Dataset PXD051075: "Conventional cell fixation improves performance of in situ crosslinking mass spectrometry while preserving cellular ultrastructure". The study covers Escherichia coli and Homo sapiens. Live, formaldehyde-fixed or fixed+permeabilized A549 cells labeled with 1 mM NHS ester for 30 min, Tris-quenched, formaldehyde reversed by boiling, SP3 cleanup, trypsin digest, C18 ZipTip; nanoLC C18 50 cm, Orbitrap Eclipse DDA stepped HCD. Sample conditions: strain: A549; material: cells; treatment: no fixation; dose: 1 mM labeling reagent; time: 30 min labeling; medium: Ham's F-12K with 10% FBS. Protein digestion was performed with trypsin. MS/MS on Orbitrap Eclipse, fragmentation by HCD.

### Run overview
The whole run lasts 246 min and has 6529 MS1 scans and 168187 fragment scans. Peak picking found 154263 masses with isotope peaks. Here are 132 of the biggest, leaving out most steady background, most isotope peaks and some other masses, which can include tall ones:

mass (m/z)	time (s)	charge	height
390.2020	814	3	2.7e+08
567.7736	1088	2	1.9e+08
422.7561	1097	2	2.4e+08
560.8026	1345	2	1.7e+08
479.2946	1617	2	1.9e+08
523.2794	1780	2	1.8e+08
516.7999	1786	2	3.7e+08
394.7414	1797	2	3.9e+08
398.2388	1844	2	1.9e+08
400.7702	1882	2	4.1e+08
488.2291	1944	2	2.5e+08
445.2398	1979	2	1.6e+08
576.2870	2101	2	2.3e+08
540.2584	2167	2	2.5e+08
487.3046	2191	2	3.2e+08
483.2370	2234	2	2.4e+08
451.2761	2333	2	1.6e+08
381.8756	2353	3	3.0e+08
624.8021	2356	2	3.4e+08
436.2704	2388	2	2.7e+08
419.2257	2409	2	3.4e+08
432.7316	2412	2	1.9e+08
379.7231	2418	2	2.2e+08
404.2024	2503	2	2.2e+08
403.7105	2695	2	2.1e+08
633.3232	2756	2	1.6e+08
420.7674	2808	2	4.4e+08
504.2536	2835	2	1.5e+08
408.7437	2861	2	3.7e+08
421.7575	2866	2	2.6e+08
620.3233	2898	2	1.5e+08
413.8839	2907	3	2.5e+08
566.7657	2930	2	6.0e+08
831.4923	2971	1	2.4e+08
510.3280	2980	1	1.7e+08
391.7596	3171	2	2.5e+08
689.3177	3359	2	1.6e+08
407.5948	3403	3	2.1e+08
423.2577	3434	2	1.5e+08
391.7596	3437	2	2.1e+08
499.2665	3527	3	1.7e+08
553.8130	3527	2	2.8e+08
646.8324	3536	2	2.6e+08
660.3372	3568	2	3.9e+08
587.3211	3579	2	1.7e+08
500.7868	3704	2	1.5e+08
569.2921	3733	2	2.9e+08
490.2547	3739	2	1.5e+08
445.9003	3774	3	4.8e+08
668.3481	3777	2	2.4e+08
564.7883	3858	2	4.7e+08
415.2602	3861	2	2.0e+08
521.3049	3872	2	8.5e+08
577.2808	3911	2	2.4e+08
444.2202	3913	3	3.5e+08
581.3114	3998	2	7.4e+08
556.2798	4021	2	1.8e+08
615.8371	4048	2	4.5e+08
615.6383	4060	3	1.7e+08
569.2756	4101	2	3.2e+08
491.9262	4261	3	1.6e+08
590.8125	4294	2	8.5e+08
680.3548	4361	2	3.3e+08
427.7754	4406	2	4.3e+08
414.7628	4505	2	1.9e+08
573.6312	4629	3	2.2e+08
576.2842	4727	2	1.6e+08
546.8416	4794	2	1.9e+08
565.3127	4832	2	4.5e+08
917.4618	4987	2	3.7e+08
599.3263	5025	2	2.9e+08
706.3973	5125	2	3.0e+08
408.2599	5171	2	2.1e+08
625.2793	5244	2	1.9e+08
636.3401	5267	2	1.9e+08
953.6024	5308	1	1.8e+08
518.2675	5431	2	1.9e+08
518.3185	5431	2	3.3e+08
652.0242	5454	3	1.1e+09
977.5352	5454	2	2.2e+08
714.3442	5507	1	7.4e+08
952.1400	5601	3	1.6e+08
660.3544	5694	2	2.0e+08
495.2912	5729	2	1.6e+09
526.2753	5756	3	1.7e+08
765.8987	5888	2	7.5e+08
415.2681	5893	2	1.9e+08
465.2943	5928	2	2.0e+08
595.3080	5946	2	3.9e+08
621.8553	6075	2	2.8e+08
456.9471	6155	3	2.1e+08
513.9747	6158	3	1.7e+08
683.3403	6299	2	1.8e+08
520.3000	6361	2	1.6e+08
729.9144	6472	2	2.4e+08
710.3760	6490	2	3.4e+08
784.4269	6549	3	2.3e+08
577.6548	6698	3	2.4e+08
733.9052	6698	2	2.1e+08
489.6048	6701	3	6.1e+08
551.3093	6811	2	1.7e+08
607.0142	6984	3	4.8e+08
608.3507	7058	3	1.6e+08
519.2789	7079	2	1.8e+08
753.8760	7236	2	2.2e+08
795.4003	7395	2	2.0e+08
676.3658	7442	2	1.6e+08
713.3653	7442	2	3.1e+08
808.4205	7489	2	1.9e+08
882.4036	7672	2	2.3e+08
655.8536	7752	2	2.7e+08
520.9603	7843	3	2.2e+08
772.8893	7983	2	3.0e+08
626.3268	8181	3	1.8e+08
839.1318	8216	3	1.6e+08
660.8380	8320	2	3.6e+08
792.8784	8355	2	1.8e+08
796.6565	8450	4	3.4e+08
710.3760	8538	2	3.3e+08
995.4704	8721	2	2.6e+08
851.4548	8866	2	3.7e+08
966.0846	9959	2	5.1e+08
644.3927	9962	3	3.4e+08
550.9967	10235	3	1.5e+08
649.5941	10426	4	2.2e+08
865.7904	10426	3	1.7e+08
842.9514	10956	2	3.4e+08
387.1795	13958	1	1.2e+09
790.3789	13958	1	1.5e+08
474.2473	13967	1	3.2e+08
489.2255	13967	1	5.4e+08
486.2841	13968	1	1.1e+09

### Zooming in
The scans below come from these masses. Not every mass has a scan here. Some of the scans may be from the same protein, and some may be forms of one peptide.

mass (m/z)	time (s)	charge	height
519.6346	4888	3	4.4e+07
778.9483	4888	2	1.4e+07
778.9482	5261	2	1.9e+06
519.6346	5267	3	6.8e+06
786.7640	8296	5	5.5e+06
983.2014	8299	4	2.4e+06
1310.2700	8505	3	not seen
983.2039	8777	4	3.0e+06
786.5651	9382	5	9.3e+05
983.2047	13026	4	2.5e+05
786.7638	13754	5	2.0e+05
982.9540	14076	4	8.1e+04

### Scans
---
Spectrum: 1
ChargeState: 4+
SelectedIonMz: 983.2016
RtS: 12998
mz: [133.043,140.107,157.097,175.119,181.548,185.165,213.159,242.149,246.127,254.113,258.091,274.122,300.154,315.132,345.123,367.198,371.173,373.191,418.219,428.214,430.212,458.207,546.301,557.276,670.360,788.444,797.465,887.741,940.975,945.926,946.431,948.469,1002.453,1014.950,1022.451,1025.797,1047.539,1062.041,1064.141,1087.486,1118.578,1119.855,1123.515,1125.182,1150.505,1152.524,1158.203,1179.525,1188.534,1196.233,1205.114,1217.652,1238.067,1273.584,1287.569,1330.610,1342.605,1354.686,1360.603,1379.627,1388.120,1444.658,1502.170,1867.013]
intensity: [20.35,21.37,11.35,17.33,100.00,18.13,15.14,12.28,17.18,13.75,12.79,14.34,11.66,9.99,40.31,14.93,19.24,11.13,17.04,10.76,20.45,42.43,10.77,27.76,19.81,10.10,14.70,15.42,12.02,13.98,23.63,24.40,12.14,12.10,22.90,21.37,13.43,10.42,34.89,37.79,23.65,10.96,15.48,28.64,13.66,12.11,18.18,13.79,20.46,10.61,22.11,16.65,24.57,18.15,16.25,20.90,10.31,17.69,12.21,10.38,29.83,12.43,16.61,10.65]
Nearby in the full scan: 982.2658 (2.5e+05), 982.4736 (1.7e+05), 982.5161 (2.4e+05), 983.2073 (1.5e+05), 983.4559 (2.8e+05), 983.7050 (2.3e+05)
Marked peaks: 175.119: y1 +R, 1022.451: y9, 1150.505: y10 +Q, 1287.569: y11 +H, 945.926: y16^2, 1123.515: y19^2 +FAH, 1330.610: y23^2, 1388.120: y24^2 +D, 1444.658: y25^2 +L, 1502.170: y26^2 +D, 1087.486: y29^3 +ADA, 1125.182: y30^3 +L, 1158.203: y31^3 +V, 345.123: b3 +SPC(cam), 458.207: b4 +I, 557.276: b5 +V, 670.360: b6 +L, 1179.525: y20-NH3^2, 157.097: a2, 430.212: a4, 300.154: int LAD, 371.173: int PC(cam)I, 373.191: int C(cam)IV, 133.043: immonium C(cam), 946.431: y16^2 13C
Putative peptide: SPC(cam)IVLADADLDN(deam)AVEFAHHGVFYHQGQC(cam)C(cam)IAASR, probability 45%
From: Aldehyde dehydrogenase 1A1 (ALDH1A1, P00352), if the peptide is right

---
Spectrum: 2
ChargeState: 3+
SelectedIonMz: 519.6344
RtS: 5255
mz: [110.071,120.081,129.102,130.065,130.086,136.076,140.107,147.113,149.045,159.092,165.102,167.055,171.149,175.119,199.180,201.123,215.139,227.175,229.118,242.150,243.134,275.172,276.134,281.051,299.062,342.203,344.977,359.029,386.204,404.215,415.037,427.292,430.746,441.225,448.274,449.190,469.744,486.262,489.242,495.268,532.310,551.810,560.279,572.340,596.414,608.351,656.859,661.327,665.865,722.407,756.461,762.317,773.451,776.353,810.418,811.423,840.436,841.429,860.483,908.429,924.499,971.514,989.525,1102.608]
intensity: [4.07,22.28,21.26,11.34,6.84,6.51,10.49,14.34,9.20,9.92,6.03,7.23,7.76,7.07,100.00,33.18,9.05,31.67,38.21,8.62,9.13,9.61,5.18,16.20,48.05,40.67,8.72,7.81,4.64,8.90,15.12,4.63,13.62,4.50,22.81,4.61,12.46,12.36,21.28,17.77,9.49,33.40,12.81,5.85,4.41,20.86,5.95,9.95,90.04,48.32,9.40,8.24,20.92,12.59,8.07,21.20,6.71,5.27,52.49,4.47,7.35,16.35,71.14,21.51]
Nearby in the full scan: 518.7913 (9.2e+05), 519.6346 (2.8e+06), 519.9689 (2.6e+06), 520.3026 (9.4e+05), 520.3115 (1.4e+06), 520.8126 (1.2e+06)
Marked peaks: 147.113: y1 +K, 275.172: y3 +GA, 404.215: y4 +E, 532.310: y5 +K, 773.451: y7 +GK(prop), 860.483: y8 +S, 430.746: y8^2, 989.525: y9 +E, 495.268: y9^2, 1102.608: y10 +I, 551.810: y10^2, 608.351: y11^2 +L, 665.865: y12^2 +D, 722.407: y13^2 +L, 227.175: b2 +IL, 342.203: b3 +D, 129.102: y1-H2O, 130.086: y1-NH3, 201.123: y2-NH3, 386.204: y4-H2O, 971.514: y9-H2O, 486.262: y9-H2O^2, 656.859: y12-H2O^2, 199.180: a2, 215.139: int IE-CO, 229.118: int LD, 242.150: int GK(prop), 243.134: int IE
Putative peptide: ILDLIESGK(prop)KEGAK, probability 85%
From: Aldehyde dehydrogenase 1A1 (ALDH1A1, P00352)

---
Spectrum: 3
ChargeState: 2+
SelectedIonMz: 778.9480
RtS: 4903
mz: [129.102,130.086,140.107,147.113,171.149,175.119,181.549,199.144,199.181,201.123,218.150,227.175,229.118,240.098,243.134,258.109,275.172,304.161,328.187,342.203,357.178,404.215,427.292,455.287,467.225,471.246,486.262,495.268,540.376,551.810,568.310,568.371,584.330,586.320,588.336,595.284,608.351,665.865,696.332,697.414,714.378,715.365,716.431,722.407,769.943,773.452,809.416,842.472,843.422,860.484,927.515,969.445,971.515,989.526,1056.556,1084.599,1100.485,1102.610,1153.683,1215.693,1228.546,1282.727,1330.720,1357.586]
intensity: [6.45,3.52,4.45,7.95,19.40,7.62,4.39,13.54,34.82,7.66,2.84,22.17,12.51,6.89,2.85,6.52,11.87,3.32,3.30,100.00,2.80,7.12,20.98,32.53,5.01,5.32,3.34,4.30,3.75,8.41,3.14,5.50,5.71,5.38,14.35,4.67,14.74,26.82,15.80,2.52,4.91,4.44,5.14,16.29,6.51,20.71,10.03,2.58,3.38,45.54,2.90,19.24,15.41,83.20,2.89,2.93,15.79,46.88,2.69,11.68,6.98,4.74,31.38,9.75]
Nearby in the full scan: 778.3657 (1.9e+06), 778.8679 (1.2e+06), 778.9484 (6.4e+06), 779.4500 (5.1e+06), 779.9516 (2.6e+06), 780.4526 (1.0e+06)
Same neutral mass as scan 2, in a different charge state, but 6 min earlier. A modification may sit on another residue here, which would move the fragments between the two sites. Recurring here: scan 2's y8, y9, y9^2, y10, y10^2, y11^2, y12^2 and y13^2.
Marked peaks: 147.113: y1 +K, 218.150: y2 +A, 275.172: y3 +G, 404.215: y4 +E, 588.336: y5 +K(prop), 716.431: y6 +K, 773.452: y7 +G, 860.484: y8 +S, 989.526: y9 +E, 495.268: y9^2, 1102.610: y10 +I, 551.810: y10^2, 1215.693: y11 +L, 608.351: y11^2, 1330.720: y12 +D, 665.865: y12^2, 722.407: y13^2 +L, 227.175: b2 +IL, 342.203: b3 +D, 455.287: b4 +L, 568.371: b5 +I, 697.414: b6 +E, 1153.683: b10, 1282.727: b11 +E, 129.102: y1-H2O, 130.086: y1-NH3, 201.123: y2-NH3, 842.472: y8-H2O, 971.515: y9-H2O, 486.262: y9-H2O^2, 1084.599: y10-H2O, 199.181: a2, 427.292: a4, 540.376: a5, 769.943: prec-H2O^2, 229.118: int LD, 240.098: int EGA-H2O, 243.134: int IE, 258.109: int EGA, 471.246: int DLIE
Putative peptide: ILDLIESGKK(prop)EGAK, probability 90%
From: Aldehyde dehydrogenase 1A1 (ALDH1A1, P00352)

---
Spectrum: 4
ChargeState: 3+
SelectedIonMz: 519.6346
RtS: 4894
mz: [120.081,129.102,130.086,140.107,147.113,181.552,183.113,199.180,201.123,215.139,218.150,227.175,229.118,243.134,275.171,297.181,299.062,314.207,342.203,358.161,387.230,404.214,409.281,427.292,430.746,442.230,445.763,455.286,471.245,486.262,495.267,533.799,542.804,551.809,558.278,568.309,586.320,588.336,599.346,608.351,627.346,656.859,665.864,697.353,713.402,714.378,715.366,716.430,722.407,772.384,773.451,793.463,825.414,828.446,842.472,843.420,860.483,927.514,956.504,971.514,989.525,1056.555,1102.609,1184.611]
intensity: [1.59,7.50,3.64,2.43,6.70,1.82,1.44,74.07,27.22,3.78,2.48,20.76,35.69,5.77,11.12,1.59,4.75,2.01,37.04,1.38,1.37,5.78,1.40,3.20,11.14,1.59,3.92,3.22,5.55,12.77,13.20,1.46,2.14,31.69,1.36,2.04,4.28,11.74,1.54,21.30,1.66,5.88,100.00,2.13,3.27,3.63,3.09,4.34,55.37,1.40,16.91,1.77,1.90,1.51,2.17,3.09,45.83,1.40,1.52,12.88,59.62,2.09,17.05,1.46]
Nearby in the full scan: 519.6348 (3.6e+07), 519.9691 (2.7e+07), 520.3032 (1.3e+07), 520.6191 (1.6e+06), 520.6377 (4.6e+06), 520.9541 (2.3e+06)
Same neutral mass as scan 3, at another charge and at about the same time. Shared peaks include scan 3's y8, y9, y9^2, y10, y10^2, y11^2, y12^2 and y13^2.
Marked peaks: 147.113: y1 +K, 218.150: y2 +A, 275.171: y3 +G, 404.214: y4 +E, 588.336: y5 +K(prop), 716.430: y6 +K, 773.451: y7 +G, 387.230: y7^2, 860.483: y8 +S, 430.746: y8^2, 989.525: y9 +E, 495.267: y9^2, 1102.609: y10 +I, 551.809: y10^2, 608.351: y11^2 +L, 665.864: y12^2 +D, 722.407: y13^2 +L, 227.175: b2 +IL, 342.203: b3 +D, 455.286: b4 +L, 129.102: y1-H2O, 130.086: y1-NH3, 201.123: y2-NH3, 842.472: y8-H2O, 971.514: y9-H2O, 486.262: y9-H2O^2, 542.804: y10-H2O^2, 599.346: y11-H2O^2, 656.859: y12-H2O^2, 713.402: y13-H2O^2, 199.180: a2, 314.207: a3, 427.292: a4, 215.139: int IE-CO, 229.118: int LD, 243.134: int IE, 442.230: int K(prop)EGA, 471.245: int DLIE
Putative peptide: ILDLIESGKK(prop)EGAK, probability 85%
From: Aldehyde dehydrogenase 1A1 (ALDH1A1, P00352)

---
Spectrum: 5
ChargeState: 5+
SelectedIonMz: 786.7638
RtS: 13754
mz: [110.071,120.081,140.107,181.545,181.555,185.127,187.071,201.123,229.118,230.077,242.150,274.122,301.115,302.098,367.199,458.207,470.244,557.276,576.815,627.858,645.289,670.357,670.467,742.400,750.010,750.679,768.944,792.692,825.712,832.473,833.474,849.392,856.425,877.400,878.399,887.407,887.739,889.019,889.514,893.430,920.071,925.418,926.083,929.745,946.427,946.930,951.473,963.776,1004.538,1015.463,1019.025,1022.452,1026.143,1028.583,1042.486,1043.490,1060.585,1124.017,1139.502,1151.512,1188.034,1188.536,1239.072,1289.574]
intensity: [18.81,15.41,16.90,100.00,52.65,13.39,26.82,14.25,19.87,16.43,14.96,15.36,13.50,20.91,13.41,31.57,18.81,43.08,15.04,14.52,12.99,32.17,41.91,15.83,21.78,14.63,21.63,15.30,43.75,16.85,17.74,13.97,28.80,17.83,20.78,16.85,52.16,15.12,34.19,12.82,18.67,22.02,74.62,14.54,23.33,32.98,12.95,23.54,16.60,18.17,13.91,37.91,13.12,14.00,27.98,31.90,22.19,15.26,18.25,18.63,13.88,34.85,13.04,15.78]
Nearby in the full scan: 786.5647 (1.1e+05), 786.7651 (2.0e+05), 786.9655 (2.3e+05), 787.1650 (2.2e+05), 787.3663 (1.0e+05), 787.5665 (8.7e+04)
Marked peaks: 1022.452: y9, 1151.512: y10 +Q(deam), 849.392: y14^2, 946.427: y16^2 +HG, 1124.017: y19^2 +FAH, 1188.536: y20^2 +E, 792.692: y20^3, 825.712: y21^3 +V, 887.407: y23^3 +NA, 458.207: b4, 557.276: b5 +V, 670.357: b6 +L, 856.425: b8 +AD, 1042.486: b10 +AD, 301.115: int DNA, 302.098: int DAD, 470.244: int PC(cam)IV, 110.071: immonium H, 120.081: immonium F, 887.739: y23^3 13C, 946.930: y16^2 13C, 1043.490: b10 13C
Putative peptide: SPC(cam)IVLADADLDNAVEFAHHGVFYHQ(deam)GQC(cam)C(cam)IAASR, probability 75% / SPC(cam)IVLADADLDNAVEFAHHGVFYHQGQC(cam)C(cam)IAASR picked at isotope +1, probability 5%
The extra dalton could be deamidation or an isotope peak.
From: Aldehyde dehydrogenase 1A1 (ALDH1A1, P00352)

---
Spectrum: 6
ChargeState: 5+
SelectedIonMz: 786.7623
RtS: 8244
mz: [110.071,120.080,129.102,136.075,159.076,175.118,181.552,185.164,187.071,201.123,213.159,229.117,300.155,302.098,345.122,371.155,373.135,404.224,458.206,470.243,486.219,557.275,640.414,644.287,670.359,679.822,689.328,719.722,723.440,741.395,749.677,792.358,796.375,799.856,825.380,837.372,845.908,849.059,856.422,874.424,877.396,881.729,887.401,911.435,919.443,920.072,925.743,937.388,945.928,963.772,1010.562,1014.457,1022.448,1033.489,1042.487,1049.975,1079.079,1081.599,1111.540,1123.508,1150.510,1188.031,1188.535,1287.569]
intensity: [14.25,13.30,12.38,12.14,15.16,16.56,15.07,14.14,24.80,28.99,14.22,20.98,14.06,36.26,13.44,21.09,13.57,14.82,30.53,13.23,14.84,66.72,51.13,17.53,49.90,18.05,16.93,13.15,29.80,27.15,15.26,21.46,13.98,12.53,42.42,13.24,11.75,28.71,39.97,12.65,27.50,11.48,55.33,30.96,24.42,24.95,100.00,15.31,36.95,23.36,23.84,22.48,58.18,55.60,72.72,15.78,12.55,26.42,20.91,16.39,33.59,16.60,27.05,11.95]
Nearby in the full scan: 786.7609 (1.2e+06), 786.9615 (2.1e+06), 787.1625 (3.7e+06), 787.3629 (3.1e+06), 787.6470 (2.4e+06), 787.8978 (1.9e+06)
Marked peaks: 175.118: y1 +R, 404.224: y4 +AAS, 837.372: y7 +C(cam)C(cam)I, 1022.448: y9 +GQ, 1150.510: y10 +Q, 1287.569: y11 +H, 644.287: y11^2, 877.396: y15^2, 945.928: y16^2 +H, 1014.457: y17^2 +H, 1049.975: y18^2 +A, 1123.508: y19^2 +F, 1188.031: y20^2 +E, 792.358: y20^3, 825.380: y21^3 +V, 849.059: y22^3 +A, 887.401: y23^3 +N(deam), 925.743: y24^3 +D, 345.122: b3 +SPC(cam), 458.206: b4 +I, 557.275: b5 +V, 670.359: b6 +L, 741.395: b7 +A, 856.422: b8 +D, 1042.487: b10 +AD, 159.076: int AS, 185.164: int IV-CO, 187.071: int AD, 201.123: int DL-CO, 213.159: int IV, 229.117: int DL, 300.155: int LAD, 302.098: int DAD, 373.135: int ADAD, 470.243: int PC(cam)IV, 110.071: immonium H, 120.080: immonium F, 136.075: immonium Y, 1188.535: y20^2 13C
Putative peptide: SPC(cam)IVLADADLDN(deam)AVEFAHHGVFYHQGQC(cam)C(cam)IAASR, probability 85% / SPC(cam)IVLADADLDNAVEFAHHGVFYHQGQC(cam)C(cam)IAASR picked at isotope +1, probability 5%
The extra dalton could be deamidation or an isotope peak.
From: Aldehyde dehydrogenase 1A1 (ALDH1A1, P00352)

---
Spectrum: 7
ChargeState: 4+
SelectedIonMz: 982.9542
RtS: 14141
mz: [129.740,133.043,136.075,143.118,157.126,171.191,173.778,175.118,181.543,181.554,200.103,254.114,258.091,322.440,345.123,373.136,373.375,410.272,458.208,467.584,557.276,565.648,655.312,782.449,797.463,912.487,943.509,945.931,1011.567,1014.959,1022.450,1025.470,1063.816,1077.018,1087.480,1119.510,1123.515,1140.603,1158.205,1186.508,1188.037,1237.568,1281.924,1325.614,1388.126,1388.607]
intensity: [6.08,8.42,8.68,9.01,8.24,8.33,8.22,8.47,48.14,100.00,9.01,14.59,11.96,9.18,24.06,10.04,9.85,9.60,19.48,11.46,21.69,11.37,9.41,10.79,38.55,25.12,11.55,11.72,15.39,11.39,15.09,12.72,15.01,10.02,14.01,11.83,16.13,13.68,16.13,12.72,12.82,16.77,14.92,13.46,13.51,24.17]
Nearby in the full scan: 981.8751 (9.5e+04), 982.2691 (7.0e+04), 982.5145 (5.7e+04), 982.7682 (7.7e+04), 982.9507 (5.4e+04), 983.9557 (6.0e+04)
Relative to scan 6, this peptide measures about 0.99 Da lighter. Recurring here: that scan's b3, b4, b5, y1, y9, y16^2, y19^2 and y20^2.
Marked peaks: 175.118: y1 +R, 1022.450: y9, 945.931: y16^2, 1123.515: y19^2 +FAH, 1188.037: y20^2 +E, 1237.568: y21^2 +V, 345.123: b3 +SPC(cam), 458.208: b4 +I, 557.276: b5 +V, 373.136: int ADAD, 133.043: immonium C(cam), 136.075: immonium Y
Putative peptide: SPC(cam)IVLADADLDNAVEFAHHGVFYHQGQC(cam)C(cam)IAASR, probability 90%
From: Aldehyde dehydrogenase 1A1 (ALDH1A1, P00352)

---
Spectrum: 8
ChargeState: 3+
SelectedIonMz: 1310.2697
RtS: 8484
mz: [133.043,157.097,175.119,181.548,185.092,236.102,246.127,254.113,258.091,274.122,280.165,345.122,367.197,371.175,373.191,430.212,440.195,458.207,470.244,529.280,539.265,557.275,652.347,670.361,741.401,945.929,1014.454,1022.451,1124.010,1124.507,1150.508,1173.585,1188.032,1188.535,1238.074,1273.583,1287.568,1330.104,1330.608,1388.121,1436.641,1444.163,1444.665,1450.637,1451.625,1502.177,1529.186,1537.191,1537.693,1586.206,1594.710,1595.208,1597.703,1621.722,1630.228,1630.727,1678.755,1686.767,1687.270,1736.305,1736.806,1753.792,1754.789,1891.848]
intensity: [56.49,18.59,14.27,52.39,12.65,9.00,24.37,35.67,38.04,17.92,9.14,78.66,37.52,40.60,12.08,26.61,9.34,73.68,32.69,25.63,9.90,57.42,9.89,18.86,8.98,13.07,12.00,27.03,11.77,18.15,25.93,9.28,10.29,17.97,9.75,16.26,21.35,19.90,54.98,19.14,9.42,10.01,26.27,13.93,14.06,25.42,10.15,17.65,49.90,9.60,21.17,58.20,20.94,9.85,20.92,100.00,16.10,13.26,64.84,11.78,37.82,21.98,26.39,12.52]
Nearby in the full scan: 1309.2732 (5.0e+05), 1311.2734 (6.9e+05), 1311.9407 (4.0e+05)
The same neutral mass as scan 7, at another charge, but 94 min earlier. Recurring here: scan 7's b3, b4, b5, y1, y9, y16^2 and y20^2.
Marked peaks: 175.119: y1 +R, 1022.451: y9, 1150.508: y10 +Q, 1287.568: y11 +H, 1450.637: y12 +Y, 1597.703: y13 +F, 1753.792: y15 +GV, 945.929: y16^2 +H, 1014.454: y17^2 +H, 1188.032: y20^2 +EFA, 1330.104: y23^2 +NAV, 1444.163: y25^2 +LD, 1537.191: y27^2 +AD, 1594.710: y28^2 +D, 1630.228: y29^2 +A, 1686.767: y30^2 +L, 1736.305: y31^2 +V, 185.092: b2 +SP, 345.122: b3 +C(cam), 458.207: b4 +I, 557.275: b5 +V, 670.361: b6 +L, 741.401: b7 +A, 1678.755: y14-H2O, 1586.206: y28-NH3^2, 1621.722: y29-NH3^2, 440.195: b4-H2O, 539.265: b5-H2O, 652.347: b6-H2O, 1754.789: b31-NH3^2, 157.097: a2, 430.212: a4, 529.280: a5, 246.127: int C(cam)I-CO, 258.091: int PC(cam), 274.122: int C(cam)I, 371.175: int PC(cam)I, 373.191: int C(cam)IV, 470.244: int PC(cam)IV, 133.043: immonium C(cam), 1188.535: y20^2 13C, 1330.608: y23^2 13C, 1444.665: y25^2 13C, 1537.693: y27^2 13C, 1595.208: y28^2 13C, 1736.806: y31^2 13C
Putative peptide: SPC(cam)IVLADADLDNAVEFAHHGVFYHQGQC(cam)C(cam)IAASR, probability 99%
From: Aldehyde dehydrogenase 1A1 (ALDH1A1, P00352)

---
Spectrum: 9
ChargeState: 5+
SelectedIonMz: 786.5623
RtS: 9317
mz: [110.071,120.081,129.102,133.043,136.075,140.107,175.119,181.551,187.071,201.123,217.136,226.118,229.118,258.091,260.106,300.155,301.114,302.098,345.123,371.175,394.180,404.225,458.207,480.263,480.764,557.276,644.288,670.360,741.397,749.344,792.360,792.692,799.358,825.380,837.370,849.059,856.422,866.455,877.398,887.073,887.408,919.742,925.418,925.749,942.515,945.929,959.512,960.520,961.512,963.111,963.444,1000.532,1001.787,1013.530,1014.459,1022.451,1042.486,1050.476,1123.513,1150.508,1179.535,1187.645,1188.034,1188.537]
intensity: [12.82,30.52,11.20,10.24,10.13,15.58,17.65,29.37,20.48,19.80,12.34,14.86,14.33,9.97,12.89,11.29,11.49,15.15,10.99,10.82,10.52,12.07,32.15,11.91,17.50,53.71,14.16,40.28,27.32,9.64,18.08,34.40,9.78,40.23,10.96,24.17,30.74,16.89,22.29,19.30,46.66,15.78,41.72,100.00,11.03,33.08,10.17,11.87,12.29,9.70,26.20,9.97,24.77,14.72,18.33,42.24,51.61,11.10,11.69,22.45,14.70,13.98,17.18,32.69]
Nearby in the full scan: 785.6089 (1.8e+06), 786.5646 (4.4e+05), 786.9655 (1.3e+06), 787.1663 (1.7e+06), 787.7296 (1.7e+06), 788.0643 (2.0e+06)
Same neutral mass as scan 8, in a different charge state, but 14 min later. The peaks in common include scan 8's b6, b7, y1, y9, y10, y16^2, y17^2 and y20^2.
Marked peaks: 175.119: y1 +R, 404.225: y4 +AAS, 837.370: y7 +C(cam)C(cam)I, 1022.451: y9 +GQ, 1150.508: y10 +Q, 644.288: y11^2 +H, 799.358: y13^2 +FY, 877.398: y15^2 +GV, 945.929: y16^2 +H, 1014.459: y17^2 +H, 1123.513: y19^2 +FA, 749.344: y19^3, 1188.034: y20^2 +E, 792.360: y20^3, 825.380: y21^3 +V, 849.059: y22^3 +A, 887.073: y23^3 +N, 925.418: y24^3 +D, 963.111: y25^3 +L, 345.123: b3 +SPC(cam), 458.207: b4 +I, 557.276: b5 +V, 670.360: b6 +L, 741.397: b7 +A, 856.422: b8 +D, 1042.486: b10 +AD, 187.071: int AD, 201.123: int DL-CO, 229.118: int DL, 258.091: int PC(cam), 300.155: int LAD, 301.114: int DNA, 302.098: int DAD, 371.175: int PC(cam)I, 110.071: immonium H, 120.081: immonium F, 133.043: immonium C(cam), 136.075: immonium Y, 792.692: y20^3 13C, 887.408: y23^3 13C, 925.749: y24^3 13C, 963.444: y25^3 13C, 1188.537: y20^2 13C
Putative peptide: SPC(cam)IVLADADLDNAVEFAHHGVFYHQGQC(cam)C(cam)IAASR, probability 98%
From: Aldehyde dehydrogenase 1A1 (ALDH1A1, P00352)

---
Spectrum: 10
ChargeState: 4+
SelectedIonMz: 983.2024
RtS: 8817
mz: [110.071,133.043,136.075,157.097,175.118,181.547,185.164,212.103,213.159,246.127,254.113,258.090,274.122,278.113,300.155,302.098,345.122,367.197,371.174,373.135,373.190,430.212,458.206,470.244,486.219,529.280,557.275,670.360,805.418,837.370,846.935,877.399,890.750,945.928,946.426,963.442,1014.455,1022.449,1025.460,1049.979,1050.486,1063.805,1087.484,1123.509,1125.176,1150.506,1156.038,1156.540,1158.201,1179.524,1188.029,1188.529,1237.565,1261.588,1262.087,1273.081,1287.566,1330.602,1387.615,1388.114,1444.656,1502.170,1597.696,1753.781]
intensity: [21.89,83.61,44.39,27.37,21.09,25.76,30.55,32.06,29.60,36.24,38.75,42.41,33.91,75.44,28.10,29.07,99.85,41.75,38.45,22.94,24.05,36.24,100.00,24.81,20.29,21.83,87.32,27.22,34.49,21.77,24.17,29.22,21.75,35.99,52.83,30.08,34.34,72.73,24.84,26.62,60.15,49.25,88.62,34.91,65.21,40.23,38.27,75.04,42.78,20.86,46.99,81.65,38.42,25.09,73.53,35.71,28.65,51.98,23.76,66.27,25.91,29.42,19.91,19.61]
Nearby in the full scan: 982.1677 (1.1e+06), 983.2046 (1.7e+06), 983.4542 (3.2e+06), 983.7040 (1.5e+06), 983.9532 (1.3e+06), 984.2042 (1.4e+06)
Same neutral mass as scan 6, in a different charge state, but 10 min later. Recurring here: scan 6's y10, y11, y15^2, y16^2, y17^2, y18^2, y19^2 and y20^2.
Marked peaks: 175.118: y1 +R, 837.370: y7, 1022.449: y9 +GQ, 1150.506: y10 +Q, 1287.566: y11 +H, 1597.696: y13 +FY, 1753.781: y15 +GV, 877.399: y15^2, 945.928: y16^2 +H, 1014.455: y17^2 +H, 1049.979: y18^2 +A, 1123.509: y19^2 +F, 1188.029: y20^2 +E, 1237.565: y21^2 +V, 1273.081: y22^2 +A, 1330.602: y23^2 +N(deam), 1388.114: y24^2 +D, 1444.656: y25^2 +L, 963.442: y25^3, 1502.170: y26^2 +D, 1025.460: y27^3 +A, 1063.805: y28^3 +D, 1087.484: y29^3 +A, 1125.176: y30^3 +L, 1158.201: y31^3 +V, 345.122: b3 +SPC(cam), 458.206: b4 +I, 557.275: b5 +V, 670.360: b6 +L, 1179.524: y20-NH3^2, 157.097: a2, 430.212: a4, 529.280: a5, 185.164: int IV-CO, 213.159: int IV, 246.127: int C(cam)I-CO, 258.090: int PC(cam), 274.122: int C(cam)I, 300.155: int LAD, 302.098: int DAD, 371.174: int PC(cam)I, 373.135: int ADAD, 373.190: int C(cam)IV, 470.244: int PC(cam)IV, 110.071: immonium H, 133.043: immonium C(cam), 136.075: immonium Y, 946.426: y16^2 13C, 1050.486: y18^2 13C, 1188.529: y20^2 13C
Putative peptide: SPC(cam)IVLADADLDN(deam)AVEFAHHGVFYHQGQC(cam)C(cam)IAASR, probability 90%
From: Aldehyde dehydrogenase 1A1 (ALDH1A1, P00352)

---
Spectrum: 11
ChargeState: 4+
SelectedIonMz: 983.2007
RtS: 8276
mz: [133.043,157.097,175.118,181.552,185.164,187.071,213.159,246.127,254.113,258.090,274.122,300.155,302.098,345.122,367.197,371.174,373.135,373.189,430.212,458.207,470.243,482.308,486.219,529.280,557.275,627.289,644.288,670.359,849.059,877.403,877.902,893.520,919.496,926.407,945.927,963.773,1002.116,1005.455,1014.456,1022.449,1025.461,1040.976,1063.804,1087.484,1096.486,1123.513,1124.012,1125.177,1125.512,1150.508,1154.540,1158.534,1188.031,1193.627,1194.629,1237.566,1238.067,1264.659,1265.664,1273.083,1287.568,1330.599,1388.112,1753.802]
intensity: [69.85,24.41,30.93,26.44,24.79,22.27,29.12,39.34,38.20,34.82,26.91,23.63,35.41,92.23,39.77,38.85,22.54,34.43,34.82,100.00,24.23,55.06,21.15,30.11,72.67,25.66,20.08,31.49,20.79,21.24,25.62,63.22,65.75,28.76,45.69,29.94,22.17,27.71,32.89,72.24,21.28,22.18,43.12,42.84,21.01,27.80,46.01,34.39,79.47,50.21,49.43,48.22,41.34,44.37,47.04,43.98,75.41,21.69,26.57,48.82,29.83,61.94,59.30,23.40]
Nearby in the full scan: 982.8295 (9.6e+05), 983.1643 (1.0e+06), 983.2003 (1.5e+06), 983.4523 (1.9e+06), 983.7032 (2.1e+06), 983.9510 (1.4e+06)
The same neutral mass as scan 6, in a different charge state. Recurring here: that scan's y11, y11^2, y15^2, y16^2, y17^2, y19^2, y20^2 and y22^3.
Marked peaks: 175.118: y1 +R, 1022.449: y9, 1150.508: y10 +Q, 1287.568: y11 +H, 644.288: y11^2, 1753.802: y15, 877.403: y15^2, 945.927: y16^2 +H, 1014.456: y17^2 +H, 1123.513: y19^2 +FA, 1188.031: y20^2 +E, 1237.566: y21^2 +V, 1273.083: y22^2 +A, 849.059: y22^3, 1330.599: y23^2 +N(deam), 1388.112: y24^2 +D, 1025.461: y27^3 +ADL, 1063.804: y28^3 +D, 1087.484: y29^3 +A, 1125.177: y30^3 +L, 345.122: b3 +SPC(cam), 458.207: b4 +I, 557.275: b5 +V, 670.359: b6 +L, 1005.455: y17-H2O^2, 1040.976: y18-H2O^2, 1158.534: b22-NH3^2, 157.097: a2, 430.212: a4, 529.280: a5, 185.164: int IV-CO, 187.071: int AD, 213.159: int IV, 246.127: int C(cam)I-CO, 258.090: int PC(cam), 274.122: int C(cam)I, 300.155: int LAD, 302.098: int DAD, 371.174: int PC(cam)I, 373.135: int ADAD, 373.189: int C(cam)IV, 470.243: int PC(cam)IV, 133.043: immonium C(cam), 877.902: y15^2 13C, 1124.012: y19^2 13C, 1125.512: y30^3 13C, 1238.067: y21^2 13C
Putative peptide: SPC(cam)IVLADADLDN(deam)AVEFAHHGVFYHQGQC(cam)C(cam)IAASR, probability 98%
From: Aldehyde dehydrogenase 1A1 (ALDH1A1, P00352)

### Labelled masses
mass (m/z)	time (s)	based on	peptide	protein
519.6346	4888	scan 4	ILDLIESGKK(prop)EGAK	ALDH1A1
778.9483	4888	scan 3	ILDLIESGKK(prop)EGAK	ALDH1A1
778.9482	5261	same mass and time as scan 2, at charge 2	ILDLIESGK(prop)KEGAK	ALDH1A1
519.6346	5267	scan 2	ILDLIESGK(prop)KEGAK	ALDH1A1
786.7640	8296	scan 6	SPC(cam)IVLADADLDN(deam)AVEFAHHGVFYHQGQC(cam)C(cam)IAASR	ALDH1A1
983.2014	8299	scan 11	SPC(cam)IVLADADLDN(deam)AVEFAHHGVFYHQGQC(cam)C(cam)IAASR	ALDH1A1
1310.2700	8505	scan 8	SPC(cam)IVLADADLDNAVEFAHHGVFYHQGQC(cam)C(cam)IAASR	ALDH1A1
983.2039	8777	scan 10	SPC(cam)IVLADADLDN(deam)AVEFAHHGVFYHQGQC(cam)C(cam)IAASR	ALDH1A1
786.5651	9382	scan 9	SPC(cam)IVLADADLDNAVEFAHHGVFYHQGQC(cam)C(cam)IAASR	ALDH1A1
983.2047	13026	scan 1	SPC(cam)IVLADADLDN(deam)AVEFAHHGVFYHQGQC(cam)C(cam)IAASR (only a guess)	ALDH1A1, if the peptide is right
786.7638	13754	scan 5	SPC(cam)IVLADADLDNAVEFAHHGVFYHQ(deam)GQC(cam)C(cam)IAASR (uncertain)	ALDH1A1
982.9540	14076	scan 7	SPC(cam)IVLADADLDNAVEFAHHGVFYHQGQC(cam)C(cam)IAASR	ALDH1A1

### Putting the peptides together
- Scans 2, 3, 4, 5, 6, 7, 8, 9, 10 and 11: 2 peptides of Aldehyde dehydrogenase 1A1 (ALDH1A1, P00352). These scans cover residues 274-308 and 354-367 of its 501 residues. Scan 1 may belong here too.